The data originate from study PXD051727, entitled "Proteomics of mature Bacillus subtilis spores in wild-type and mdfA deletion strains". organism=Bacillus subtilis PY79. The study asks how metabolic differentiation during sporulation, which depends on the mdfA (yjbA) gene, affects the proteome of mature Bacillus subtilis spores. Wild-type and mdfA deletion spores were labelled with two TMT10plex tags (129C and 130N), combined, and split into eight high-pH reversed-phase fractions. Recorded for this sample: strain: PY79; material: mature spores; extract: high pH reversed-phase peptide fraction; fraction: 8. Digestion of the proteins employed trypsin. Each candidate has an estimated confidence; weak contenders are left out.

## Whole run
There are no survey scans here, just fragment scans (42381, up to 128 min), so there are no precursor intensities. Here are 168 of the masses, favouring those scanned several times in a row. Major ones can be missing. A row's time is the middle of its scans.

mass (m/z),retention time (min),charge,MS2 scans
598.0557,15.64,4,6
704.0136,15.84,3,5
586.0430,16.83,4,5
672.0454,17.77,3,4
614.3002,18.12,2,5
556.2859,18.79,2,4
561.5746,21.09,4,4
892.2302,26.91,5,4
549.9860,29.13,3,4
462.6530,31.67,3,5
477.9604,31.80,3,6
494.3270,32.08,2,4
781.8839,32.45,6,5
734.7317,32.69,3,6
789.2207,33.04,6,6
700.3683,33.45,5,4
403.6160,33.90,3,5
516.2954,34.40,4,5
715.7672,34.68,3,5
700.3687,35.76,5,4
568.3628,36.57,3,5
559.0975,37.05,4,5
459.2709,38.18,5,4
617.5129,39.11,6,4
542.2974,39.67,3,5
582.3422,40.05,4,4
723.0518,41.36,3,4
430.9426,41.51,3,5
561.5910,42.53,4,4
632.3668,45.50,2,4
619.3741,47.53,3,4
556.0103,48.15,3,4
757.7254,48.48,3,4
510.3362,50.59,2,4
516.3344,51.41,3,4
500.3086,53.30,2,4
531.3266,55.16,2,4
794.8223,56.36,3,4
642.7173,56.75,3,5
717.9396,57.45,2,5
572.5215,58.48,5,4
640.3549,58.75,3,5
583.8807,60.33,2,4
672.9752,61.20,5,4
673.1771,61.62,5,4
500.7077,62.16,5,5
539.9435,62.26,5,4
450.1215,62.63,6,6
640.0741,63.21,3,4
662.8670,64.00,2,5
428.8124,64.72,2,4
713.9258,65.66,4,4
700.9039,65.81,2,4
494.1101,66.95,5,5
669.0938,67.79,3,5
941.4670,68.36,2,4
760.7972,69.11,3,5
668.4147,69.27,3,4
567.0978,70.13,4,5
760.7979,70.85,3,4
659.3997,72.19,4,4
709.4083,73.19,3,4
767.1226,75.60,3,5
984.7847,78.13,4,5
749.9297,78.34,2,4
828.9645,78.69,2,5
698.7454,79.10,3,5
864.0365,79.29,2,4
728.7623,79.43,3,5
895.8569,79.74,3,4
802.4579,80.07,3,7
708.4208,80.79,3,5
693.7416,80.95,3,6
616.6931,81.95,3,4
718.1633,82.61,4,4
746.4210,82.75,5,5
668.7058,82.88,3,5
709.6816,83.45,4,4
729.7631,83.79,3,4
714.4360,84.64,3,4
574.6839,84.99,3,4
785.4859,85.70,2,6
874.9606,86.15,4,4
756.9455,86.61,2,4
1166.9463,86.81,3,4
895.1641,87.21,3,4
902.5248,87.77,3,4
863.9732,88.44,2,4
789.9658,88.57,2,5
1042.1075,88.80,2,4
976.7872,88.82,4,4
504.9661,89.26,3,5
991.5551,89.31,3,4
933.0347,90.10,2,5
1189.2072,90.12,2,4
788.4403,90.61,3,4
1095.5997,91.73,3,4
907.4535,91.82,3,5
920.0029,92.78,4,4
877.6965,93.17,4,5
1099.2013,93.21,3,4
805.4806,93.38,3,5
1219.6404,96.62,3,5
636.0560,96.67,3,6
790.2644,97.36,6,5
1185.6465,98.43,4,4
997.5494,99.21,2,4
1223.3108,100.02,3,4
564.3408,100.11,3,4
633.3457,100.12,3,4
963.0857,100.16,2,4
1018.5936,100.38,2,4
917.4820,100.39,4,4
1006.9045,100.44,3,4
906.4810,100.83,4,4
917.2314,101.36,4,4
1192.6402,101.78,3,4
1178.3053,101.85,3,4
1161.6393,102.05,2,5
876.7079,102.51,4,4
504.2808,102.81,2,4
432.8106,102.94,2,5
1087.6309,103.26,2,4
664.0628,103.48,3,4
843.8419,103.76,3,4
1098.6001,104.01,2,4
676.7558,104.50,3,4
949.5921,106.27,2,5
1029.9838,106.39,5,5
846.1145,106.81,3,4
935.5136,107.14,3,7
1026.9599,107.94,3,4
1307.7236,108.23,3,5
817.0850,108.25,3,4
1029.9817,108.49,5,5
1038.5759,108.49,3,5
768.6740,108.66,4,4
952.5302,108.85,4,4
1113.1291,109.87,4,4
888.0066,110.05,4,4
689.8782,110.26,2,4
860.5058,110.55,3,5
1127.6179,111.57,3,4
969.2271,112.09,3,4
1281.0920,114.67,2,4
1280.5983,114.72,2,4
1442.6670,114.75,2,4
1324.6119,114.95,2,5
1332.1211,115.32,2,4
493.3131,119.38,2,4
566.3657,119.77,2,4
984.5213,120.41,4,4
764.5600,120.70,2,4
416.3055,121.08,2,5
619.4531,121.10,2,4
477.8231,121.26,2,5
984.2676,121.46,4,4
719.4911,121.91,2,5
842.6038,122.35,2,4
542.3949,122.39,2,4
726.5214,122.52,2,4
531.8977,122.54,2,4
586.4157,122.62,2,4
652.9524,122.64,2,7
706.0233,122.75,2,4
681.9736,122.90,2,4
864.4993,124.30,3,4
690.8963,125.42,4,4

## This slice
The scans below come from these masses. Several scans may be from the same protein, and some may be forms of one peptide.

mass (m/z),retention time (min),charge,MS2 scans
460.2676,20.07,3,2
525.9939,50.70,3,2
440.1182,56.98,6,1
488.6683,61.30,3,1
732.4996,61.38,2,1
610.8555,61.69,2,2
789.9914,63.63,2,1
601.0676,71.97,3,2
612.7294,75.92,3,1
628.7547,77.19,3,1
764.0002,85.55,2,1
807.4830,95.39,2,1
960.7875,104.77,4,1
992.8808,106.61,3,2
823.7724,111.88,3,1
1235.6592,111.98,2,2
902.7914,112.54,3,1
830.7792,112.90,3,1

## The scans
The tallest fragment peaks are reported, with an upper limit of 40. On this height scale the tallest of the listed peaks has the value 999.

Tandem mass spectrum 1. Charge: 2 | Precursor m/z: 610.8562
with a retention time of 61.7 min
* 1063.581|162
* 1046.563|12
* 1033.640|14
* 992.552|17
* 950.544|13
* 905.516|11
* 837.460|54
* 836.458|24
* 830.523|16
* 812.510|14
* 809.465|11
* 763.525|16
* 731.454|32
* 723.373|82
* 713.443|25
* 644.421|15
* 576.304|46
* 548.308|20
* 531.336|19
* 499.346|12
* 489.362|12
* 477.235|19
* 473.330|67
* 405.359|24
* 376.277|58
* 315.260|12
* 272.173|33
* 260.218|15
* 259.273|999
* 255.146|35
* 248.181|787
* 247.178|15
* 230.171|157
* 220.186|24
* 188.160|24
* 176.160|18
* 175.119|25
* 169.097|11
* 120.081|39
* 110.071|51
Assignment: [TMT6plex]-SC[Carbamidomethyl]VFIIPR
Match confidence: strong
Not ruled out: none in contention
From: 2,3-dihydroxybenzoate-AMP ligase (dhbE, P40871)
Marked peaks:
* 1063.581|162 "?"
* 1046.563|12 "?"
* 1033.640|14 "?"
* 992.552|17 "?"
* 950.544|13 "?"
* 905.516|11 "?"
* 837.460|54 "?"
* 836.458|24 "b5"
* 830.523|16 "?"
* 812.510|14 "?"
* 809.465|11 "?"
* 763.525|16 "?"
* 731.454|32 "?"
* 723.373|82 "b4"
* 713.443|25 "?"
* 644.421|15 "?"
* 576.304|46 "b3"
* 548.308|20 "a3"
* 531.336|19 "?"
* 499.346|12 "?"
* 489.362|12 "?"
* 477.235|19 "b2"
* 473.330|67 "?"
* 405.359|24 "?"
* 376.277|58 "?"
* 315.260|12 "?"
* 272.173|33 "y2"
* 260.218|15 "?"
* 259.273|999 "?"
* 255.146|35 "y2-NH3"
* 248.181|787 "?"
* 247.178|15 "?"
* 230.171|157 "intact tag"
* 220.186|24 "?"
* 188.160|24 "?"
* 176.160|18 "?"
* 175.119|25 "y1"
* 169.097|11 "?"
* 120.081|39 "Imm-F"
* 110.071|51 "?"

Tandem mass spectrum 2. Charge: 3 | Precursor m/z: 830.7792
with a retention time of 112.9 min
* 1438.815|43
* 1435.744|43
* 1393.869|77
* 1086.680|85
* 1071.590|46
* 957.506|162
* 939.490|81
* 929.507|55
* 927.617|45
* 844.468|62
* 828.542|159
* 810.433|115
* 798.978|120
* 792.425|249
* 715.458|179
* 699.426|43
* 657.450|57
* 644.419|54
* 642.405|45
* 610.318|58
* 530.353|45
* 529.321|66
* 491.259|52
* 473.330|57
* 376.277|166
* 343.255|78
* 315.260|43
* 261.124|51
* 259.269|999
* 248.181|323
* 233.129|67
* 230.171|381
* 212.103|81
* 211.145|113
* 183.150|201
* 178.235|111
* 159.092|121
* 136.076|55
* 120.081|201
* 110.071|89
Assignment: [TMT6plex]-VTITALVPPLAM[Oxidation]VWM[Oxidation]DAASSR
Match confidence: strong
Not ruled out: none in contention
From: 2,3-dihydroxybenzoate-AMP ligase (dhbE, P40871)
Marked peaks:
* 1438.815|43 "?"
* 1435.744|43 "?"
* 1393.869|77 "?"
* 1086.680|85 "?"
* 1071.590|46 "?"
* 957.506|162 "?"
* 939.490|81 "?"
* 929.507|55 "?"
* 927.617|45 "b7"
* 844.468|62 "?"
* 828.542|159 "b6"
* 810.433|115 "?"
* 798.978|120 "?"
* 792.425|249 "?"
* 715.458|179 "b5"
* 699.426|43 "?"
* 657.450|57 "?"
* 644.419|54 "b4"
* 642.405|45 "?"
* 610.318|58 "?"
* 530.353|45 "?"
* 529.321|66 "?"
* 491.259|52 "y5"
* 473.330|57 "?"
* 376.277|166 "?"
* 343.255|78 "?"
* 315.260|43 "?"
* 261.124|51 "?"
* 259.269|999 "?"
* 248.181|323 "?"
* 233.129|67 "?"
* 230.171|381 "intact tag"
* 212.103|81 "?"
* 211.145|113 "?"
* 183.150|201 "?"
* 178.235|111 "?"
* 159.092|121 "Imm-W"
* 136.076|55 "?"
* 120.081|201 "?"
* 110.071|89 "?"

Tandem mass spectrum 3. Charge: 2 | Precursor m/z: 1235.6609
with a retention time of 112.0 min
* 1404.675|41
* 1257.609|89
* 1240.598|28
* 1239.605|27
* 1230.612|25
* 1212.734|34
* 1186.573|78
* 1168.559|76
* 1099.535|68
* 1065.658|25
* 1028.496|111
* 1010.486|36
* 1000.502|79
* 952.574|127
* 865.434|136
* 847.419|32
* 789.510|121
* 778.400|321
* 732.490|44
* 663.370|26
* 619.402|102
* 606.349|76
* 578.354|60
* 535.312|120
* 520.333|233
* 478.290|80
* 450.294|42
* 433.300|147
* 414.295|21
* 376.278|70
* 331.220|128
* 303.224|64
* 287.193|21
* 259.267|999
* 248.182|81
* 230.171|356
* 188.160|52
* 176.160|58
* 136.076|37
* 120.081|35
Assignment: [TMT6plex]-TFGAGDSYASAFIYGLVSGK[TMT6plex] isolated at M+1
Match confidence: very strong
Not ruled out: none in contention
From: 5-dehydro-2-deoxygluconokinase (iolC, P42414)
Marked peaks:
* 1404.675|41 "b12"
* 1257.609|89 "b11"
* 1240.598|28 "b11-H2O 13C"
* 1239.605|27 "b11-H2O"
* 1230.612|25 "?"
* 1212.734|34 "y9"
* 1186.573|78 "b10"
* 1168.559|76 "b10-H2O"
* 1099.535|68 "b9"
* 1065.658|25 "y8"
* 1028.496|111 "b8"
* 1010.486|36 "b8-H2O"
* 1000.502|79 "a8"
* 952.574|127 "y7"
* 865.434|136 "b7"
* 847.419|32 "b7-H2O"
* 789.510|121 "y6"
* 778.400|321 "b6"
* 732.490|44 "y5"
* 663.370|26 "b5"
* 619.402|102 "y4"
* 606.349|76 "b4"
* 578.354|60 "a4"
* 535.312|120 "b3"
* 520.333|233 "y3"
* 478.290|80 "b2"
* 450.294|42 "a2"
* 433.300|147 "y2"
* 414.295|21 "?"
* 376.278|70 "y1"
* 331.220|128 "b1"
* 303.224|64 "a1"
* 287.193|21 "?"
* 259.267|999 "?"
* 248.182|81 "?"
* 230.171|356 "intact tag"
* 188.160|52 "?"
* 176.160|58 "?"
* 136.076|37 "Imm-Y"
* 120.081|35 "Imm-F"

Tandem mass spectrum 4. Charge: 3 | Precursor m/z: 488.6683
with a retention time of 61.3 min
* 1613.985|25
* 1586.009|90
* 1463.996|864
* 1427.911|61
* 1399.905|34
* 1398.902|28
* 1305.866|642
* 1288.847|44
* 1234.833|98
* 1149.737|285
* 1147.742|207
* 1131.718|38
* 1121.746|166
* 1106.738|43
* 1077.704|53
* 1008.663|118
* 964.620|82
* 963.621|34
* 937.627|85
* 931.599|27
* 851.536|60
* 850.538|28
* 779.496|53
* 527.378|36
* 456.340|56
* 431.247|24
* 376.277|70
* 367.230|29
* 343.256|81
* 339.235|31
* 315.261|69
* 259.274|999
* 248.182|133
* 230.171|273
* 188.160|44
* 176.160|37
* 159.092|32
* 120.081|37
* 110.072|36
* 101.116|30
Assignment: [TMT6plex]-LLAGFK[TMT6plex]K[TMT6plex]
Match confidence: strong
Not ruled out: none in contention
From: 2,3-dihydroxybenzoate-AMP ligase (dhbE, P40871)
Marked peaks:
* 1613.985|25 "?"
* 1586.009|90 "?"
* 1463.996|864 "p"
* 1427.911|61 "?"
* 1399.905|34 "?"
* 1398.902|28 "?"
* 1305.866|642 "?"
* 1288.847|44 "?"
* 1234.833|98 "?"
* 1149.737|285 "?"
* 1147.742|207 "?"
* 1131.718|38 "?"
* 1121.746|166 "y6"
* 1106.738|43 "?"
* 1077.704|53 "?"
* 1008.663|118 "y5"
* 964.620|82 "?"
* 963.621|34 "?"
* 937.627|85 "y4"
* 931.599|27 "?"
* 851.536|60 "?"
* 850.538|28 "?"
* 779.496|53 "?"
* 527.378|36 "b3"
* 456.340|56 "b2"
* 431.247|24 "?"
* 376.277|70 "y1"
* 367.230|29 "?"
* 343.256|81 "b1"
* 339.235|31 "?"
* 315.261|69 "a1"
* 259.274|999 "?"
* 248.182|133 "?"
* 230.171|273 "intact tag"
* 188.160|44 "?"
* 176.160|37 "?"
* 159.092|32 "?"
* 120.081|37 "Imm-F"
* 110.072|36 "?"
* 101.116|30 "?"

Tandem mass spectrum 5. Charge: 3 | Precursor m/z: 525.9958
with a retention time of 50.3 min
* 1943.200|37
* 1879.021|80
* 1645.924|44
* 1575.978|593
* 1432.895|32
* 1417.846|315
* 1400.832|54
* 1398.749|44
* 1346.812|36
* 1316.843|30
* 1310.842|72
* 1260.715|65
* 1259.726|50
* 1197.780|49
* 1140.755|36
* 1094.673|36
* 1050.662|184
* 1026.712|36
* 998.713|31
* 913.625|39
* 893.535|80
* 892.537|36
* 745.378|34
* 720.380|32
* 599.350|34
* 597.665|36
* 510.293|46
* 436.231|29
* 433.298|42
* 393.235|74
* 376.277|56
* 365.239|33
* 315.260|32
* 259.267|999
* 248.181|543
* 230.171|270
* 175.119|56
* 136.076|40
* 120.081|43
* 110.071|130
Assignment: [TMT6plex]-AVK[TMT6plex]VGINGFGR
Match confidence: strong
Not ruled out: none in contention
From: Glyceraldehyde-3-phosphate dehydrogenase 1 (gapA, P09124)
Marked peaks:
* 1943.200|37 "?"
* 1879.021|80 "?"
* 1645.924|44 "?"
* 1575.978|593 "p"
* 1432.895|32 "?"
* 1417.846|315 "?"
* 1400.832|54 "?"
* 1398.749|44 "?"
* 1346.812|36 "?"
* 1316.843|30 "?"
* 1310.842|72 "?"
* 1260.715|65 "?"
* 1259.726|50 "?"
* 1197.780|49 "b8"
* 1140.755|36 "b7"
* 1094.673|36 "?"
* 1050.662|184 "?"
* 1026.712|36 "b6"
* 998.713|31 "a6"
* 913.625|39 "b5"
* 893.535|80 "?"
* 892.537|36 "?"
* 745.378|34 "?"
* 720.380|32 "y7"
* 599.350|34 "?"
* 597.665|36 "?"
* 510.293|46 "?"
* 436.231|29 "y4"
* 433.298|42 "?"
* 393.235|74 "?"
* 376.277|56 "?"
* 365.239|33 "?"
* 315.260|32 "?"
* 259.267|999 "?"
* 248.181|543 "?"
* 230.171|270 "intact tag"
* 175.119|56 "y1"
* 136.076|40 "?"
* 120.081|43 "Imm-F"
* 110.071|130 "?"

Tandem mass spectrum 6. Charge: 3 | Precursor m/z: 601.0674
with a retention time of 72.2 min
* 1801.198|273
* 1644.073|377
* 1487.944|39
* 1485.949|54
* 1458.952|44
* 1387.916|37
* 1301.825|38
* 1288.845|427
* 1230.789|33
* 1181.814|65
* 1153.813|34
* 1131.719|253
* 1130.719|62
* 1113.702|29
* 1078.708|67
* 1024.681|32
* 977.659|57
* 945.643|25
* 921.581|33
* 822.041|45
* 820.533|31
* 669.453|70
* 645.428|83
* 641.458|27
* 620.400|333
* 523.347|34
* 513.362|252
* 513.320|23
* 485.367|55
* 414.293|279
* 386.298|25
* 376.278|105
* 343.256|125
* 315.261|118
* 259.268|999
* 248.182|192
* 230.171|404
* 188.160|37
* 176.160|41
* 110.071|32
Assignment: [TMT6plex]-IAVPLTK[TMT6plex]PFK[TMT6plex]
Match confidence: very strong
Not ruled out: none in contention
From: L-Ala-D/L-Glu epimerase (ykfB, O34508)
Marked peaks:
* 1801.198|273 "p"
* 1644.073|377 "?"
* 1487.944|39 "?"
* 1485.949|54 "?"
* 1458.952|44 "y9"
* 1387.916|37 "y8"
* 1301.825|38 "?"
* 1288.845|427 "y7"
* 1230.789|33 "?"
* 1181.814|65 "b7"
* 1153.813|34 "a7"
* 1131.719|253 "?"
* 1130.719|62 "?"
* 1113.702|29 "?"
* 1078.708|67 "y5"
* 1024.681|32 "?"
* 977.659|57 "y4"
* 945.643|25 "?"
* 921.581|33 "?"
* 822.041|45 "?"
* 820.533|31 "?"
* 669.453|70 "internal PLTK[TMT6plex]"
* 645.428|83 "?"
* 641.458|27 "?"
* 620.400|333 "y3"
* 523.347|34 "y2"
* 513.362|252 "b3"
* 513.320|23 "?"
* 485.367|55 "a3"
* 414.293|279 "b2"
* 386.298|25 "a2"
* 376.278|105 "y1"
* 343.256|125 "b1"
* 315.261|118 "a1"
* 259.268|999 "?"
* 248.182|192 "?"
* 230.171|404 "intact tag"
* 188.160|37 "?"
* 176.160|41 "?"
* 110.071|32 "?"

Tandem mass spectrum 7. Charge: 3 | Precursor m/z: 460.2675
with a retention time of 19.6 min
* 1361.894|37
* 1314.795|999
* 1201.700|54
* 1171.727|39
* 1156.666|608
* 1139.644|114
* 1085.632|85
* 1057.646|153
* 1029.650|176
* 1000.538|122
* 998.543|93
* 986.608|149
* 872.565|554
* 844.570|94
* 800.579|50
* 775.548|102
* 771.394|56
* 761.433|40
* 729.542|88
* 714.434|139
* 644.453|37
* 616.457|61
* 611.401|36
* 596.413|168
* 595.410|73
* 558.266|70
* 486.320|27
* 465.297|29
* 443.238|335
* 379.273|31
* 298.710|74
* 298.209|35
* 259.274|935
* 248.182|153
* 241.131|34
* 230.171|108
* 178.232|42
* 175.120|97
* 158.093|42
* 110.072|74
Assignment: [TMT6plex]-GK[TMT6plex]LN[Deamidated]GGAM[Oxidation]R
Match confidence: very strong
Not ruled out: none in contention
From: Glyceraldehyde-3-phosphate dehydrogenase 1 (gapA, P09124)
Marked peaks:
* 1361.894|37 "?"
* 1314.795|999 "?"
* 1201.700|54 "?"
* 1171.727|39 "?"
* 1156.666|608 "?"
* 1139.644|114 "?"
* 1085.632|85 "?"
* 1057.646|153 "b7"
* 1029.650|176 "a7"
* 1000.538|122 "?"
* 998.543|93 "?"
* 986.608|149 "b6"
* 872.565|554 "b4"
* 844.570|94 "a4"
* 800.579|50 "?"
* 775.548|102 "?"
* 771.394|56 "?"
* 761.433|40 "?"
* 729.542|88 "a3"
* 714.434|139 "?"
* 644.453|37 "b2"
* 616.457|61 "a2"
* 611.401|36 "?"
* 596.413|168 "?"
* 595.410|73 "?"
* 558.266|70 "y6-CH4SO"
* 486.320|27 "?"
* 465.297|29 "b5++"
* 443.238|335 "y5-CH4SO"
* 379.273|31 "b3++"
* 298.710|74 "?"
* 298.209|35 "?"
* 259.274|935 "?"
* 248.182|153 "?"
* 241.131|34 "?"
* 230.171|108 "intact tag"
* 178.232|42 "?"
* 175.120|97 "y1"
* 158.093|42 "y1-NH3"
* 110.072|74 "?"

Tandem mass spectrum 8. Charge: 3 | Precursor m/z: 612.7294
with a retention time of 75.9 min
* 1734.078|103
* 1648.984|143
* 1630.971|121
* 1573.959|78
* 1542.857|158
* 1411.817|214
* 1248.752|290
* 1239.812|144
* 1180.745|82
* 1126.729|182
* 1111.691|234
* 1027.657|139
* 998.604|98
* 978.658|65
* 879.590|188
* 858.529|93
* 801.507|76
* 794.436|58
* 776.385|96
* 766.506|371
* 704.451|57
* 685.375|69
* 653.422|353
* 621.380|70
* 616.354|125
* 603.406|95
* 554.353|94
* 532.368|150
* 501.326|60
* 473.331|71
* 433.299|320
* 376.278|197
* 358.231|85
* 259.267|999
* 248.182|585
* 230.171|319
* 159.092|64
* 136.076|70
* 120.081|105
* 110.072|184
Assignment: [TMT6plex]-QPVVILVGPTAVGK[TMT6plex]
Match confidence: very strong
Not ruled out: none in contention
From: tRNA dimethylallyltransferase (miaA, O31795)
Marked peaks:
* 1734.078|103 "?"
* 1648.984|143 "?"
* 1630.971|121 "?"
* 1573.959|78 "?"
* 1542.857|158 "?"
* 1411.817|214 "?"
* 1248.752|290 "?"
* 1239.812|144 "?"
* 1180.745|82 "?"
* 1126.729|182 "?"
* 1111.691|234 "?"
* 1027.657|139 "?"
* 998.604|98 "?"
* 978.658|65 "b7"
* 879.590|188 "b6"
* 858.529|93 "y7"
* 801.507|76 "y6"
* 794.436|58 "?"
* 776.385|96 "?"
* 766.506|371 "b5"
* 704.451|57 "y5"
* 685.375|69 "?"
* 653.422|353 "b4"
* 621.380|70 "?"
* 616.354|125 "?"
* 603.406|95 "y4"
* 554.353|94 "b3"
* 532.368|150 "y3"
* 501.326|60 "?"
* 473.331|71 "?"
* 433.299|320 "y2"
* 376.278|197 "y1"
* 358.231|85 "b1"
* 259.267|999 "?"
* 248.182|585 "?"
* 230.171|319 "intact tag"
* 159.092|64 "?"
* 136.076|70 "?"
* 120.081|105 "?"
* 110.072|184 "?"

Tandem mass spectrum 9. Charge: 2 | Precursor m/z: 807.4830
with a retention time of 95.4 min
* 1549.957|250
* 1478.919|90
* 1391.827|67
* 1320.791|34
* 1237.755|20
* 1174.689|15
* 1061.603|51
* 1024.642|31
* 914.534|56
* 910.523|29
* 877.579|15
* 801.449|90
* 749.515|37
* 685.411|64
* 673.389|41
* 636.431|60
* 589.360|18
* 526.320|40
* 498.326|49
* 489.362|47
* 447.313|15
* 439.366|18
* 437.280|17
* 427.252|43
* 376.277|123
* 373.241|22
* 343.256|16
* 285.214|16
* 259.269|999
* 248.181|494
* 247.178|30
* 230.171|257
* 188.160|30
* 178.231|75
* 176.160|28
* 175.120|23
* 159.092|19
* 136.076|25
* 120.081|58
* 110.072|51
Assignment: [TMT6plex]-M[Oxidation]NVFQLFIK[TMT6plex]
Match confidence: strong
Not ruled out: none in contention
From: Uncharacterized protein YqgB (yqgB, P54485)
Marked peaks:
* 1549.957|250 "?"
* 1478.919|90 "?"
* 1391.827|67 "?"
* 1320.791|34 "?"
* 1237.755|20 "y8"
* 1174.689|15 "b8-CH4SO"
* 1061.603|51 "b7-CH4SO"
* 1024.642|31 "y6"
* 914.534|56 "b6-CH4SO"
* 910.523|29 "?"
* 877.579|15 "y5"
* 801.449|90 "b5-CH4SO"
* 749.515|37 "y4"
* 685.411|64 "?"
* 673.389|41 "b4-CH4SO"
* 636.431|60 "y3"
* 589.360|18 "?"
* 526.320|40 "b3-CH4SO"
* 498.326|49 "?"
* 489.362|47 "y2"
* 447.313|15 "?"
* 439.366|18 "?"
* 437.280|17 "?"
* 427.252|43 "b2-CH4SO"
* 376.277|123 "y1"
* 373.241|22 "?"
* 343.256|16 "?"
* 285.214|16 "?"
* 259.269|999 "?"
* 248.181|494 "?"
* 247.178|30 "?"
* 230.171|257 "intact tag"
* 188.160|30 "?"
* 178.231|75 "?"
* 176.160|28 "?"
* 175.120|23 "?"
* 159.092|19 "?"
* 136.076|25 "?"
* 120.081|58 "Imm-F"
* 110.072|51 "?"

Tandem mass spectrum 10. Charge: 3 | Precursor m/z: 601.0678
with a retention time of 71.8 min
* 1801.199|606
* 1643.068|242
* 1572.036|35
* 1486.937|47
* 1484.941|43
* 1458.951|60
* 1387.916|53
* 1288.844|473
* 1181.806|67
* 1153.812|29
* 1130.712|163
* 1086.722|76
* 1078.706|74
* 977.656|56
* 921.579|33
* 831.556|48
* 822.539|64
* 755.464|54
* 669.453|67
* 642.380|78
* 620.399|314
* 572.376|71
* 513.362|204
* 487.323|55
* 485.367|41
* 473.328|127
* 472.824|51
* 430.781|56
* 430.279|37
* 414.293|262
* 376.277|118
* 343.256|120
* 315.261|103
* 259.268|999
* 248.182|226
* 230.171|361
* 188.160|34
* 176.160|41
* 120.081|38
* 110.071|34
Same precursor as scan 6 and at about the same time. Shared peaks include that scan's b7, y1, y3, y4, y5, y7, y8 and y9.
Assignment: [TMT6plex]-IAVPLTK[TMT6plex]PFK[TMT6plex]
Match confidence: very strong
Not ruled out: none in contention
From: L-Ala-D/L-Glu epimerase (ykfB, O34508)
Marked peaks:
* 1801.199|606 "p"
* 1643.068|242 "?"
* 1572.036|35 "?"
* 1486.937|47 "?"
* 1484.941|43 "?"
* 1458.951|60 "y9"
* 1387.916|53 "y8"
* 1288.844|473 "y7"
* 1181.806|67 "b7"
* 1153.812|29 "a7"
* 1130.712|163 "?"
* 1086.722|76 "?"
* 1078.706|74 "y5"
* 977.656|56 "y4"
* 921.579|33 "?"
* 831.556|48 "?"
* 822.539|64 "?"
* 755.464|54 "?"
* 669.453|67 "internal PLTK[TMT6plex]"
* 642.380|78 "?"
* 620.399|314 "y3"
* 572.376|71 "?"
* 513.362|204 "b3"
* 487.323|55 "?"
* 485.367|41 "a3"
* 473.328|127 "?"
* 472.824|51 "?"
* 430.781|56 "?"
* 430.279|37 "?"
* 414.293|262 "b2"
* 376.277|118 "y1"
* 343.256|120 "b1"
* 315.261|103 "a1"
* 259.268|999 "?"
* 248.182|226 "?"
* 230.171|361 "intact tag"
* 188.160|34 "?"
* 176.160|41 "?"
* 120.081|38 "Imm-F"
* 110.071|34 "?"

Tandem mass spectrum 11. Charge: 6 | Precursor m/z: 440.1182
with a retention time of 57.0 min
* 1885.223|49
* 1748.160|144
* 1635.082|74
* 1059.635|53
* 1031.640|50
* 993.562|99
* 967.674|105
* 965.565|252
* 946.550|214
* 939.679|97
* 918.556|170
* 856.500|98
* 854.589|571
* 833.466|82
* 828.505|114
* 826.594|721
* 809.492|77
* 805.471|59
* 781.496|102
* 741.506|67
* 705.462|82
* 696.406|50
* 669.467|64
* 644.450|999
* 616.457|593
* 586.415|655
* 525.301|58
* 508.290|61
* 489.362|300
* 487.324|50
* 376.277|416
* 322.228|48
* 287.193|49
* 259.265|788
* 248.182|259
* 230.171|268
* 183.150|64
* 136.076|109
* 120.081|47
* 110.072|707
Assignment: [TMT6plex]-GK[TMT6plex]PLIIIRPESLHHPLK[TMT6plex]
Match confidence: very strong
Not ruled out: none in contention
From: Uncharacterized protein YtoQ (ytoQ, O34305)
Marked peaks:
* 1885.223|49 "?"
* 1748.160|144 "?"
* 1635.082|74 "?"
* 1059.635|53 "?"
* 1031.640|50 "?"
* 993.562|99 "?"
* 967.674|105 "b5"
* 965.565|252 "?"
* 946.550|214 "?"
* 939.679|97 "a5"
* 918.556|170 "?"
* 856.500|98 "?"
* 854.589|571 "b4"
* 833.466|82 "?"
* 828.505|114 "?"
* 826.594|721 "a4"
* 809.492|77 "?"
* 805.471|59 "?"
* 781.496|102 "?"
* 741.506|67 "b3"
* 705.462|82 "y4-H2O"
* 696.406|50 "?"
* 669.467|64 "?"
* 644.450|999 "b2"
* 616.457|593 "a2"
* 586.415|655 "y3"
* 525.301|58 "?"
* 508.290|61 "?"
* 489.362|300 "y2"
* 487.324|50 "?"
* 376.277|416 "y1"
* 322.228|48 "?"
* 287.193|49 "b1"
* 259.265|788 "?"
* 248.182|259 "?"
* 230.171|268 "intact tag"
* 183.150|64 "?"
* 136.076|109 "?"
* 120.081|47 "?"
* 110.072|707 "Imm-H"

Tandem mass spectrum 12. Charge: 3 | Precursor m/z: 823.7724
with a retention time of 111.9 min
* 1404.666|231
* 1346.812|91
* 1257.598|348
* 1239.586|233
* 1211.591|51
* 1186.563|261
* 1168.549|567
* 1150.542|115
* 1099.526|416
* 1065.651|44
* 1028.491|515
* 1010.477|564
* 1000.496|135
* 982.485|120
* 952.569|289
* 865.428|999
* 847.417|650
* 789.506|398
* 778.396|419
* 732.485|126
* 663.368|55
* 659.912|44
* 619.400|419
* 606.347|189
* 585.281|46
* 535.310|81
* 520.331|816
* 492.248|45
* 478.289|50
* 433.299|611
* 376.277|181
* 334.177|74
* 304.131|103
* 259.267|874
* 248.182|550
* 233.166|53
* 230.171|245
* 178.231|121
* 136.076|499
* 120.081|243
Assignment: [TMT6plex]-TFGAGDSYASAFIYGLVSGK[TMT6plex]
Match confidence: very strong
Not ruled out: none in contention
From: 5-dehydro-2-deoxygluconokinase (iolC, P42414)
Marked peaks:
* 1404.666|231 "b12"
* 1346.812|91 "?"
* 1257.598|348 "b11"
* 1239.586|233 "b11-H2O"
* 1211.591|51 "?"
* 1186.563|261 "b10"
* 1168.549|567 "b10-H2O"
* 1150.542|115 "?"
* 1099.526|416 "b9"
* 1065.651|44 "y8"
* 1028.491|515 "b8"
* 1010.477|564 "b8-H2O"
* 1000.496|135 "a8"
* 982.485|120 "?"
* 952.569|289 "y7"
* 865.428|999 "b7"
* 847.417|650 "b7-H2O"
* 789.506|398 "y6"
* 778.396|419 "b6"
* 732.485|126 "y5"
* 663.368|55 "b5"
* 659.912|44 "?"
* 619.400|419 "y4"
* 606.347|189 "b4"
* 585.281|46 "?"
* 535.310|81 "b3"
* 520.331|816 "y3"
* 492.248|45 "?"
* 478.289|50 "b2"
* 433.299|611 "y2"
* 376.277|181 "y1"
* 334.177|74 "internal IYG"
* 304.131|103 "?"
* 259.267|874 "?"
* 248.182|550 "?"
* 233.166|53 "?"
* 230.171|245 "intact tag"
* 178.231|121 "?"
* 136.076|499 "Imm-Y"
* 120.081|243 "Imm-F"

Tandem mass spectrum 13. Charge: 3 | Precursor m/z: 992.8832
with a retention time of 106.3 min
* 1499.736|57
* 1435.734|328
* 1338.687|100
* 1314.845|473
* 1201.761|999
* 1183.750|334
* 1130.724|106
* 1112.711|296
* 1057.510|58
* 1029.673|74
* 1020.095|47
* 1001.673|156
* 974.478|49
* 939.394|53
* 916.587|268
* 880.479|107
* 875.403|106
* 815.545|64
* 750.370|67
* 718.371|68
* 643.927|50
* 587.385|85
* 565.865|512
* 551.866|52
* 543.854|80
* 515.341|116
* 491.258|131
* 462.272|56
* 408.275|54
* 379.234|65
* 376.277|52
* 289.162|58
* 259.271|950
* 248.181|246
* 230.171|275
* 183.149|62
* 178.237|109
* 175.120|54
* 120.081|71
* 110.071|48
Compared with scan 2, this peptide measures about 486.31 Da heavier. Recurring here: that scan's y5. Moved by the same mass: that scan's b4 to 1130.724 (b6 here), b5 to 1201.761 (b7 here), b6 to 1314.845 (b8 here).
Assignment: [TMT6plex]-EK[TMT6plex]VTITALVPPLAM[Oxidation]VWM[Oxidation]DAASSR
Match confidence: strong
Not ruled out: none in contention
From: 2,3-dihydroxybenzoate-AMP ligase (dhbE, P40871)
Marked peaks:
* 1499.736|57 "y14-CH4SO"
* 1435.734|328 "?"
* 1338.687|100 "?"
* 1314.845|473 "b8"
* 1201.761|999 "b7"
* 1183.750|334 "b7-H2O"
* 1130.724|106 "b6"
* 1112.711|296 "b6-H2O"
* 1057.510|58 "?"
* 1029.673|74 "b5"
* 1020.095|47 "?"
* 1001.673|156 "a5"
* 974.478|49 "y9-CH4SO"
* 939.394|53 "y8"
* 916.587|268 "b4"
* 880.479|107 "?"
* 875.403|106 "y8-CH4SO"
* 815.545|64 "b3"
* 750.370|67 "?"
* 718.371|68 "?"
* 643.927|50 "?"
* 587.385|85 "?"
* 565.865|512 "b6++"
* 551.866|52 "?"
* 543.854|80 "?"
* 515.341|116 "b5++"
* 491.258|131 "y5"
* 462.272|56 "?"
* 408.275|54 "b3++"
* 379.234|65 "internal PPLA"
* 376.277|52 "?"
* 289.162|58 "?"
* 259.271|950 "?"
* 248.181|246 "?"
* 230.171|275 "intact tag"
* 183.149|62 "?"
* 178.237|109 "?"
* 175.120|54 "y1"
* 120.081|71 "?"
* 110.071|48 "?"

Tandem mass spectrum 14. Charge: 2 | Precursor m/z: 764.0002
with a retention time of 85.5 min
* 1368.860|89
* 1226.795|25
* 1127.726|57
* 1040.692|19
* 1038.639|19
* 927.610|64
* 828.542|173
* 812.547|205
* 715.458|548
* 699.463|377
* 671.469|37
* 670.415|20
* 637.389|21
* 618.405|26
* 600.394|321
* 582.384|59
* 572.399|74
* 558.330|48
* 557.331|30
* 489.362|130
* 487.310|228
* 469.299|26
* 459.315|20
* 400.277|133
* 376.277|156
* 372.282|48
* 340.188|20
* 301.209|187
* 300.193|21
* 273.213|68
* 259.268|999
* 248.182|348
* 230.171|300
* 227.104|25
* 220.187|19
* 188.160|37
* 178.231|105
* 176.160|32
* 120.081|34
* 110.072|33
Assignment: [TMT6plex]-AVSLVLPELK[TMT6plex]
Match confidence: very strong
Not ruled out: none in contention
From: Glyceraldehyde-3-phosphate dehydrogenase 1 (gapA, P09124)
Marked peaks:
* 1368.860|89 "?"
* 1226.795|25 "y9"
* 1127.726|57 "y8"
* 1040.692|19 "y7"
* 1038.639|19 "b8"
* 927.610|64 "y6"
* 828.542|173 "y5"
* 812.547|205 "b6"
* 715.458|548 "y4"
* 699.463|377 "b5"
* 671.469|37 "a5"
* 670.415|20 "?"
* 637.389|21 "?"
* 618.405|26 "y3"
* 600.394|321 "b4"
* 582.384|59 "b4-H2O"
* 572.399|74 "a4"
* 558.330|48 "?"
* 557.331|30 "?"
* 489.362|130 "y2"
* 487.310|228 "b3"
* 469.299|26 "b3-H2O"
* 459.315|20 "a3"
* 400.277|133 "b2"
* 376.277|156 "y1"
* 372.282|48 "a2"
* 340.188|20 "internal LPE"
* 301.209|187 "b1"
* 300.193|21 "internal VSL"
* 273.213|68 "a1"
* 259.268|999 "?"
* 248.182|348 "?"
* 230.171|300 "intact tag"
* 227.104|25 "internal PE"
* 220.187|19 "?"
* 188.160|37 "?"
* 178.231|105 "?"
* 176.160|32 "?"
* 120.081|34 "?"
* 110.072|33 "?"

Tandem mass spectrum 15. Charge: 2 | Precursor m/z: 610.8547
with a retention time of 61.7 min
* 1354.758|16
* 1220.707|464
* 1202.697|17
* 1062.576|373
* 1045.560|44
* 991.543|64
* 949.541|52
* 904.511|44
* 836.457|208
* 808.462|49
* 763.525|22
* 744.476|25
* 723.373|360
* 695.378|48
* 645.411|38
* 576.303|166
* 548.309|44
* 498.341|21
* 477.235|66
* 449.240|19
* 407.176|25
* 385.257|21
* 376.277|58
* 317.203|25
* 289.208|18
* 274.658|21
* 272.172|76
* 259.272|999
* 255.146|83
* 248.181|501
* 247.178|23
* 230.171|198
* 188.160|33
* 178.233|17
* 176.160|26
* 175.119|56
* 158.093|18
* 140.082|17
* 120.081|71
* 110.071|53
The same precursor as scan 1 and at about the same time. Recurring here: scan 1's b2, b3, b4, b5, y1 and y2.
Assignment: [TMT6plex]-SC[Carbamidomethyl]VFIIPR
Match confidence: very strong
Not ruled out: none in contention
From: 2,3-dihydroxybenzoate-AMP ligase (dhbE, P40871)
Marked peaks:
* 1354.758|16 "?"
* 1220.707|464 "p"
* 1202.697|17 "?"
* 1062.576|373 "?"
* 1045.560|44 "?"
* 991.543|64 "?"
* 949.541|52 "b6"
* 904.511|44 "y7"
* 836.457|208 "b5"
* 808.462|49 "a5"
* 763.525|22 "?"
* 744.476|25 "y6"
* 723.373|360 "b4"
* 695.378|48 "a4"
* 645.411|38 "y5"
* 576.303|166 "b3"
* 548.309|44 "a3"
* 498.341|21 "y4"
* 477.235|66 "b2"
* 449.240|19 "a2"
* 407.176|25 "internal C[Carbamidomethyl]VF"
* 385.257|21 "y3"
* 376.277|58 "?"
* 317.203|25 "b1"
* 289.208|18 "a1"
* 274.658|21 "?"
* 272.172|76 "y2"
* 259.272|999 "?"
* 255.146|83 "y2-NH3"
* 248.181|501 "?"
* 247.178|23 "?"
* 230.171|198 "intact tag"
* 188.160|33 "?"
* 178.233|17 "?"
* 176.160|26 "?"
* 175.119|56 "y1"
* 158.093|18 "y1-NH3"
* 140.082|17 "?"
* 120.081|71 "Imm-F"
* 110.071|53 "?"

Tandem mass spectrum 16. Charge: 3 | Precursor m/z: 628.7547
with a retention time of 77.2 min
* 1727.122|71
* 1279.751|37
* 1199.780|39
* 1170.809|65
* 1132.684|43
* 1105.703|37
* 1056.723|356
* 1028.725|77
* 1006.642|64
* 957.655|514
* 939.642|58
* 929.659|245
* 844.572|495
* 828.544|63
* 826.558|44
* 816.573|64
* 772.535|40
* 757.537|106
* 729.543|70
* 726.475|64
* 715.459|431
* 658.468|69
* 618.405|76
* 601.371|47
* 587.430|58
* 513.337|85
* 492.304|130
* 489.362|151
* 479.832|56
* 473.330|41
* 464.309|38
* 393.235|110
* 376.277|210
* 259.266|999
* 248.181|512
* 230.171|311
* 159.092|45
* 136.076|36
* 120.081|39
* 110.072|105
Relative to scan 14, the neutral mass is about 357.26 Da heavier. The peaks in common include scan 14's y1, y2, y3, y4 and y5. Shifted by that mass: scan 14's b1 to 658.468 (b2 here), b2 to 757.537 (b3 here), b3 to 844.572 (b4 here), b4 to 957.655 (b5 here), b5 to 1056.723 (b6 here).
Assignment: [TMT6plex]-K[TMT6plex]AVSLVLPELK[TMT6plex]
Match confidence: very strong
Not ruled out: none in contention
From: Glyceraldehyde-3-phosphate dehydrogenase 1 (gapA, P09124)
Marked peaks:
* 1727.122|71 "?"
* 1279.751|37 "?"
* 1199.780|39 "?"
* 1170.809|65 "?"
* 1132.684|43 "?"
* 1105.703|37 "?"
* 1056.723|356 "b6"
* 1028.725|77 "a6"
* 1006.642|64 "?"
* 957.655|514 "b5"
* 939.642|58 "b5-H2O"
* 929.659|245 "a5"
* 844.572|495 "b4"
* 828.544|63 "y5"
* 826.558|44 "b4-H2O"
* 816.573|64 "a4"
* 772.535|40 "?"
* 757.537|106 "b3"
* 729.543|70 "a3"
* 726.475|64 "?"
* 715.459|431 "y4"
* 658.468|69 "b2"
* 618.405|76 "y3"
* 601.371|47 "?"
* 587.430|58 "b1"
* 513.337|85 "?"
* 492.304|130 "?"
* 489.362|151 "y2"
* 479.832|56 "?"
* 473.330|41 "?"
* 464.309|38 "y6++"
* 393.235|110 "?"
* 376.277|210 "y1"
* 259.266|999 "?"
* 248.181|512 "?"
* 230.171|311 "intact tag"
* 159.092|45 "?"
* 136.076|36 "?"
* 120.081|39 "?"
* 110.072|105 "?"

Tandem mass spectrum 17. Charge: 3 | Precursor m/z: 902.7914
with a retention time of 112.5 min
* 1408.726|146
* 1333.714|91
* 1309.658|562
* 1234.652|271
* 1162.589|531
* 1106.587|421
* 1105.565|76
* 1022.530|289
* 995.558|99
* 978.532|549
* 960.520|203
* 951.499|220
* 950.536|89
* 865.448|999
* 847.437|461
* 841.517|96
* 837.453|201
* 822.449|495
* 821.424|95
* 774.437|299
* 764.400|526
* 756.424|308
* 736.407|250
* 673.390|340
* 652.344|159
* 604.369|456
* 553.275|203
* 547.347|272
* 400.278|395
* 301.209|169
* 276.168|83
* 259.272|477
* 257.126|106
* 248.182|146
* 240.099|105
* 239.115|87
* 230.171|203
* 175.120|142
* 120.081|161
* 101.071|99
Assignment: [TMT6plex]-AVFGC[Carbamidomethyl]TLQQVFGM[Oxidation]AEGLVNYTR
Match confidence: very strong
Not ruled out: none in contention
From: 2,3-dihydroxybenzoate-AMP ligase (dhbE, P40871)
Marked peaks:
* 1408.726|146 "y13-CH4SO"
* 1333.714|91 "b10"
* 1309.658|562 "y12-CH4SO"
* 1234.652|271 "b9"
* 1162.589|531 "y11-CH4SO"
* 1106.587|421 "b8"
* 1105.565|76 "y10-CH4SO"
* 1022.530|289 "y9"
* 995.558|99 "?"
* 978.532|549 "b7"
* 960.520|203 "b7-H2O"
* 951.499|220 "y8"
* 950.536|89 "a7"
* 865.448|999 "b6"
* 847.437|461 "b6-H2O"
* 841.517|96 "?"
* 837.453|201 "a6"
* 822.449|495 "y7"
* 821.424|95 "?"
* 774.437|299 "?"
* 764.400|526 "b5"
* 756.424|308 "?"
* 736.407|250 "a5"
* 673.390|340 "?"
* 652.344|159 "y5"
* 604.369|456 "b4"
* 553.275|203 "y4"
* 547.347|272 "b3"
* 400.278|395 "b2"
* 301.209|169 "b1"
* 276.168|83 "y2"
* 259.272|477 "?"
* 257.126|106 "internal QQ"
* 248.182|146 "?"
* 240.099|105 "?"
* 239.115|87 "?"
* 230.171|203 "intact tag"
* 175.120|142 "y1"
* 120.081|161 "Imm-F"
* 101.071|99 "Imm-Q"

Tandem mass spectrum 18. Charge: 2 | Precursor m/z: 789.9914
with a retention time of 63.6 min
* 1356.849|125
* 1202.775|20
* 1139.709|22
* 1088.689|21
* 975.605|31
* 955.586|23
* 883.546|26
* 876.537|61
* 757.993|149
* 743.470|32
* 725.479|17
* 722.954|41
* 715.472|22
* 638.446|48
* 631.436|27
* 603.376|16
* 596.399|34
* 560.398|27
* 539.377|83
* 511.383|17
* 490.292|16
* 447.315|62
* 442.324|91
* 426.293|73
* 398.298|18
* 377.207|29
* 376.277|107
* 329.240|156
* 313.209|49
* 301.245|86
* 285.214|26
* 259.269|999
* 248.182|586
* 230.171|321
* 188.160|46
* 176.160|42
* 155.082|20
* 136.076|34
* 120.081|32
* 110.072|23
Assignment: [TMT6plex]-M[Oxidation]LLVSGTALAK[TMT6plex] isolated at M+1
Match confidence: strong
Not ruled out: none in contention
From: 5-dehydro-2-deoxygluconokinase (iolC, P42414)
Marked peaks:
* 1356.849|125 "?"
* 1202.775|20 "?"
* 1139.709|22 "?"
* 1088.689|21 "y9"
* 975.605|31 "y8"
* 955.586|23 "?"
* 883.546|26 "b7-CH4SO"
* 876.537|61 "y7"
* 757.993|149 "?"
* 743.470|32 "?"
* 725.479|17 "b5-CH4SO"
* 722.954|41 "?"
* 715.472|22 "?"
* 638.446|48 "b4-CH4SO"
* 631.436|27 "y4"
* 603.376|16 "b3"
* 596.399|34 "?"
* 560.398|27 "y3"
* 539.377|83 "b3-CH4SO"
* 511.383|17 "?"
* 490.292|16 "b2"
* 447.315|62 "y2"
* 442.324|91 "?"
* 426.293|73 "b2-CH4SO"
* 398.298|18 "?"
* 377.207|29 "b1"
* 376.277|107 "y1"
* 329.240|156 "?"
* 313.209|49 "?"
* 301.245|86 "?"
* 285.214|26 "?"
* 259.269|999 "?"
* 248.182|586 "?"
* 230.171|321 "intact tag"
* 188.160|46 "?"
* 176.160|42 "?"
* 155.082|20 "?"
* 136.076|34 "?"
* 120.081|32 "?"
* 110.072|23 "?"

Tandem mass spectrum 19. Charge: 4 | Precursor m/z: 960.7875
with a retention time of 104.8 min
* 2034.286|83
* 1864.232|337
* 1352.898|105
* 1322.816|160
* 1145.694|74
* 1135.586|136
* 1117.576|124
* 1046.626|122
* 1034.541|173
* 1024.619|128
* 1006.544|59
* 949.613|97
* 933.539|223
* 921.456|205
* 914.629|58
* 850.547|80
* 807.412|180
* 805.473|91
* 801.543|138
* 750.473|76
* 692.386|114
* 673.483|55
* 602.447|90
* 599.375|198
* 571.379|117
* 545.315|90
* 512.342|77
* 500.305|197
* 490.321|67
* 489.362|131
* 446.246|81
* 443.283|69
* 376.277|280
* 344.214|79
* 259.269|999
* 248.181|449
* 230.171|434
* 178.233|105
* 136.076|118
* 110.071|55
Assignment: [TMT6plex]-TDVFN[Deamidated]GGITYSGSTISM[Oxidation]PGK[TMT6plex]PGLGIIGAALLK[TMT6plex]
Match confidence: weak
Not ruled out: [TMT6plex]-TDVFN[Deamidated]GGITYSGSTISMP[Oxidation]GK[TMT6plex]PGLGIIGAALLK[TMT6plex] (very weak); [TMT6plex]-TDVFN[Deamidated]GGITYSGSTISMPGK[TMT6plex]P[Oxidation]GLGIIGAALLK[TMT6plex] (very weak)
Too few site-determining ions to place the modification firmly.
From: L-Ala-D/L-Glu epimerase (ykfB, O34508)
Marked peaks (top candidate):
* 2034.286|83 "?"
* 1864.232|337 "?"
* 1352.898|105 "?"
* 1322.816|160 "?"
* 1145.694|74 "?"
* 1135.586|136 "b9"
* 1117.576|124 "b9-H2O"
* 1046.626|122 "?"
* 1034.541|173 "b8"
* 1024.619|128 "?"
* 1006.544|59 "a8"
* 949.613|97 "?"
* 933.539|223 "?"
* 921.456|205 "b7"
* 914.629|58 "y7"
* 850.547|80 "?"
* 807.412|180 "b5"
* 805.473|91 "?"
* 801.543|138 "y6"
* 750.473|76 "?"
* 692.386|114 "b4"
* 673.483|55 "y4"
* 602.447|90 "y3"
* 599.375|198 "?"
* 571.379|117 "?"
* 545.315|90 "b3"
* 512.342|77 "internal PGK[TMT6plex]"
* 500.305|197 "?"
* 490.321|67 "?"
* 489.362|131 "y2"
* 446.246|81 "b2"
* 443.283|69 "?"
* 376.277|280 "y1"
* 344.214|79 "?"
* 259.269|999 "?"
* 248.181|449 "?"
* 230.171|434 "intact tag"
* 178.233|105 "?"
* 136.076|118 "Imm-Y"
* 110.071|55 "?"

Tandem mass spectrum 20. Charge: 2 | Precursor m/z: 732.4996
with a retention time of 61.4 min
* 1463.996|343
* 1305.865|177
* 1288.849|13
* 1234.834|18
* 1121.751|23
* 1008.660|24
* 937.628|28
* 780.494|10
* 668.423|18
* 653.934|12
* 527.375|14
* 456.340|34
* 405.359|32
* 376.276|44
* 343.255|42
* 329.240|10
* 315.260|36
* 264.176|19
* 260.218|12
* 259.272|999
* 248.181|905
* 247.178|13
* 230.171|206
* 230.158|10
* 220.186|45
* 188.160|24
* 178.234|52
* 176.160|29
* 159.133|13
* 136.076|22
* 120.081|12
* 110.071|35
Same neutral mass as scan 4, at another charge and at about the same time. The peaks in common include that scan's b1, b2, b3, y1, y4, y5 and y6.
Assignment: [TMT6plex]-LLAGFK[TMT6plex]K[TMT6plex]
Match confidence: strong
Not ruled out: none in contention
From: 2,3-dihydroxybenzoate-AMP ligase (dhbE, P40871)
Marked peaks:
* 1463.996|343 "p"
* 1305.865|177 "?"
* 1288.849|13 "?"
* 1234.834|18 "?"
* 1121.751|23 "y6"
* 1008.660|24 "y5"
* 937.628|28 "y4"
* 780.494|10 "?"
* 668.423|18 "?"
* 653.934|12 "?"
* 527.375|14 "b3"
* 456.340|34 "b2"
* 405.359|32 "?"
* 376.276|44 "y1"
* 343.255|42 "b1"
* 329.240|10 "?"
* 315.260|36 "a1"
* 264.176|19 "?"
* 260.218|12 "?"
* 259.272|999 "?"
* 248.181|905 "?"
* 247.178|13 "?"
* 230.171|206 "intact tag"
* 230.158|10 "?"
* 220.186|45 "?"
* 188.160|24 "?"
* 178.234|52 "?"
* 176.160|29 "?"
* 159.133|13 "?"
* 136.076|22 "?"
* 120.081|12 "Imm-F"
* 110.071|35 "?"

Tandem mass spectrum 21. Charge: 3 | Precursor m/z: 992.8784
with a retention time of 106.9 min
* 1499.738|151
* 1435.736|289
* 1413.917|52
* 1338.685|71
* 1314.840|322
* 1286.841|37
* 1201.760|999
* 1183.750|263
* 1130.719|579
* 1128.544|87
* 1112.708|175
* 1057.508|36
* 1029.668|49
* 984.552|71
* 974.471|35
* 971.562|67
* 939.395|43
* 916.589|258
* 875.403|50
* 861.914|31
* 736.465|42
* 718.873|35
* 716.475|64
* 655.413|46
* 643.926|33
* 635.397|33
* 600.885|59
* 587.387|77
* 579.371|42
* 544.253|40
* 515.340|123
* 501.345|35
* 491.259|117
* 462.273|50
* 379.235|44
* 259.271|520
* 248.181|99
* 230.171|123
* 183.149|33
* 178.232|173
Same precursor as scan 13. Shared peaks include scan 13's b4, b5, b5++, b6, b7, b8, y5 and y8.
Assignment: [TMT6plex]-EK[TMT6plex]VTITALVPPLAM[Oxidation]VWM[Oxidation]DAASSR
Match confidence: strong
Not ruled out: none in contention
From: 2,3-dihydroxybenzoate-AMP ligase (dhbE, P40871)
Marked peaks:
* 1499.738|151 "y14-CH4SO"
* 1435.736|289 "?"
* 1413.917|52 "b9"
* 1338.685|71 "?"
* 1314.840|322 "b8"
* 1286.841|37 "a8"
* 1201.760|999 "b7"
* 1183.750|263 "b7-H2O"
* 1130.719|579 "b6"
* 1128.544|87 "?"
* 1112.708|175 "b6-H2O"
* 1057.508|36 "?"
* 1029.668|49 "b5"
* 984.552|71 "?"
* 974.471|35 "y9-CH4SO"
* 971.562|67 "?"
* 939.395|43 "y8"
* 916.589|258 "b4"
* 875.403|50 "y8-CH4SO"
* 861.914|31 "?"
* 736.465|42 "?"
* 718.873|35 "?"
* 716.475|64 "b2"
* 655.413|46 "?"
* 643.926|33 "?"
* 635.397|33 "?"
* 600.885|59 "?"
* 587.387|77 "?"
* 579.371|42 "?"
* 544.253|40 "?"
* 515.340|123 "b5++"
* 501.345|35 "?"
* 491.259|117 "y5"
* 462.273|50 "?"
* 379.235|44 "internal PPLA"
* 259.271|520 "?"
* 248.181|99 "?"
* 230.171|123 "intact tag"
* 183.149|33 "?"
* 178.232|173 "?"

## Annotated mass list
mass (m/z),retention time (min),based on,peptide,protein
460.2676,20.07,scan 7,[TMT6plex]-GK[TMT6plex]LN[Deamidated]GGAM[Oxidation]R,gapA
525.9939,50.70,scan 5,[TMT6plex]-AVK[TMT6plex]VGINGFGR,gapA
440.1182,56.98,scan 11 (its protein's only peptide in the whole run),[TMT6plex]-GK[TMT6plex]PLIIIRPESLHHPLK[TMT6plex],ytoQ (rests on one peptide)
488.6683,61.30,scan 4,[TMT6plex]-LLAGFK[TMT6plex]K[TMT6plex],dhbE
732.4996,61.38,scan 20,[TMT6plex]-LLAGFK[TMT6plex]K[TMT6plex],dhbE
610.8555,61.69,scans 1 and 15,[TMT6plex]-SC[Carbamidomethyl]VFIIPR,dhbE
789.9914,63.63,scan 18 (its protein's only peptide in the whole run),[TMT6plex]-M[Oxidation]LLVSGTALAK[TMT6plex] isolated at M+1,iolC (rests on one peptide)
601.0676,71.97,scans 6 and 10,[TMT6plex]-IAVPLTK[TMT6plex]PFK[TMT6plex],ykfB
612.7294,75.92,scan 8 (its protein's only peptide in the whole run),[TMT6plex]-QPVVILVGPTAVGK[TMT6plex],miaA (rests on one peptide)
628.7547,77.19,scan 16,[TMT6plex]-K[TMT6plex]AVSLVLPELK[TMT6plex],gapA
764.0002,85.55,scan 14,[TMT6plex]-AVSLVLPELK[TMT6plex],gapA
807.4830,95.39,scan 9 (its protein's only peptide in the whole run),[TMT6plex]-M[Oxidation]NVFQLFIK[TMT6plex],yqgB (rests on one peptide)
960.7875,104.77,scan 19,[TMT6plex]-TDVFN[Deamidated]GGITYSGSTISM[Oxidation]PGK[TMT6plex]PGLGIIGAALLK[TMT6plex] (site uncertain),ykfB
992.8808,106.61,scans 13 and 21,[TMT6plex]-EK[TMT6plex]VTITALVPPLAM[Oxidation]VWM[Oxidation]DAASSR,dhbE
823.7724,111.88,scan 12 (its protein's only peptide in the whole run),[TMT6plex]-TFGAGDSYASAFIYGLVSGK[TMT6plex],iolC (rests on one peptide)
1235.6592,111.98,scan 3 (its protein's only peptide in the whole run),[TMT6plex]-TFGAGDSYASAFIYGLVSGK[TMT6plex] isolated at M+1,iolC (rests on one peptide)
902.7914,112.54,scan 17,[TMT6plex]-AVFGC[Carbamidomethyl]TLQQVFGM[Oxidation]AEGLVNYTR,dhbE
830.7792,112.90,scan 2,[TMT6plex]-VTITALVPPLAM[Oxidation]VWM[Oxidation]DAASSR,dhbE

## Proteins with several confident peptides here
- Scans 1, 2, 4, 13, 15, 17, 20 and 21: 5 peptides of 2,3-dihydroxybenzoate-AMP ligase (dhbE, P40871). These scans cover residues 271-293, 320-341, 472-479 and 533-539 of its 539 residues.
- Scans 3, 12 and 18: 2 peptides of 5-dehydro-2-deoxygluconokinase (iolC, P42414). These scans cover residues 140-150 and 266-285 of its 325 residues.
- Scans 5, 7, 14 and 16: 4 peptides of Glyceraldehyde-3-phosphate dehydrogenase 1 (gapA, P09124). These scans cover residues 2-12 and 214-233 of its 335 residues.
- Scans 6, 10 and 19: 2 peptides of L-Ala-D/L-Glu epimerase (ykfB, O34508). These scans cover residues 11-20 and 330-361 of its 366 residues.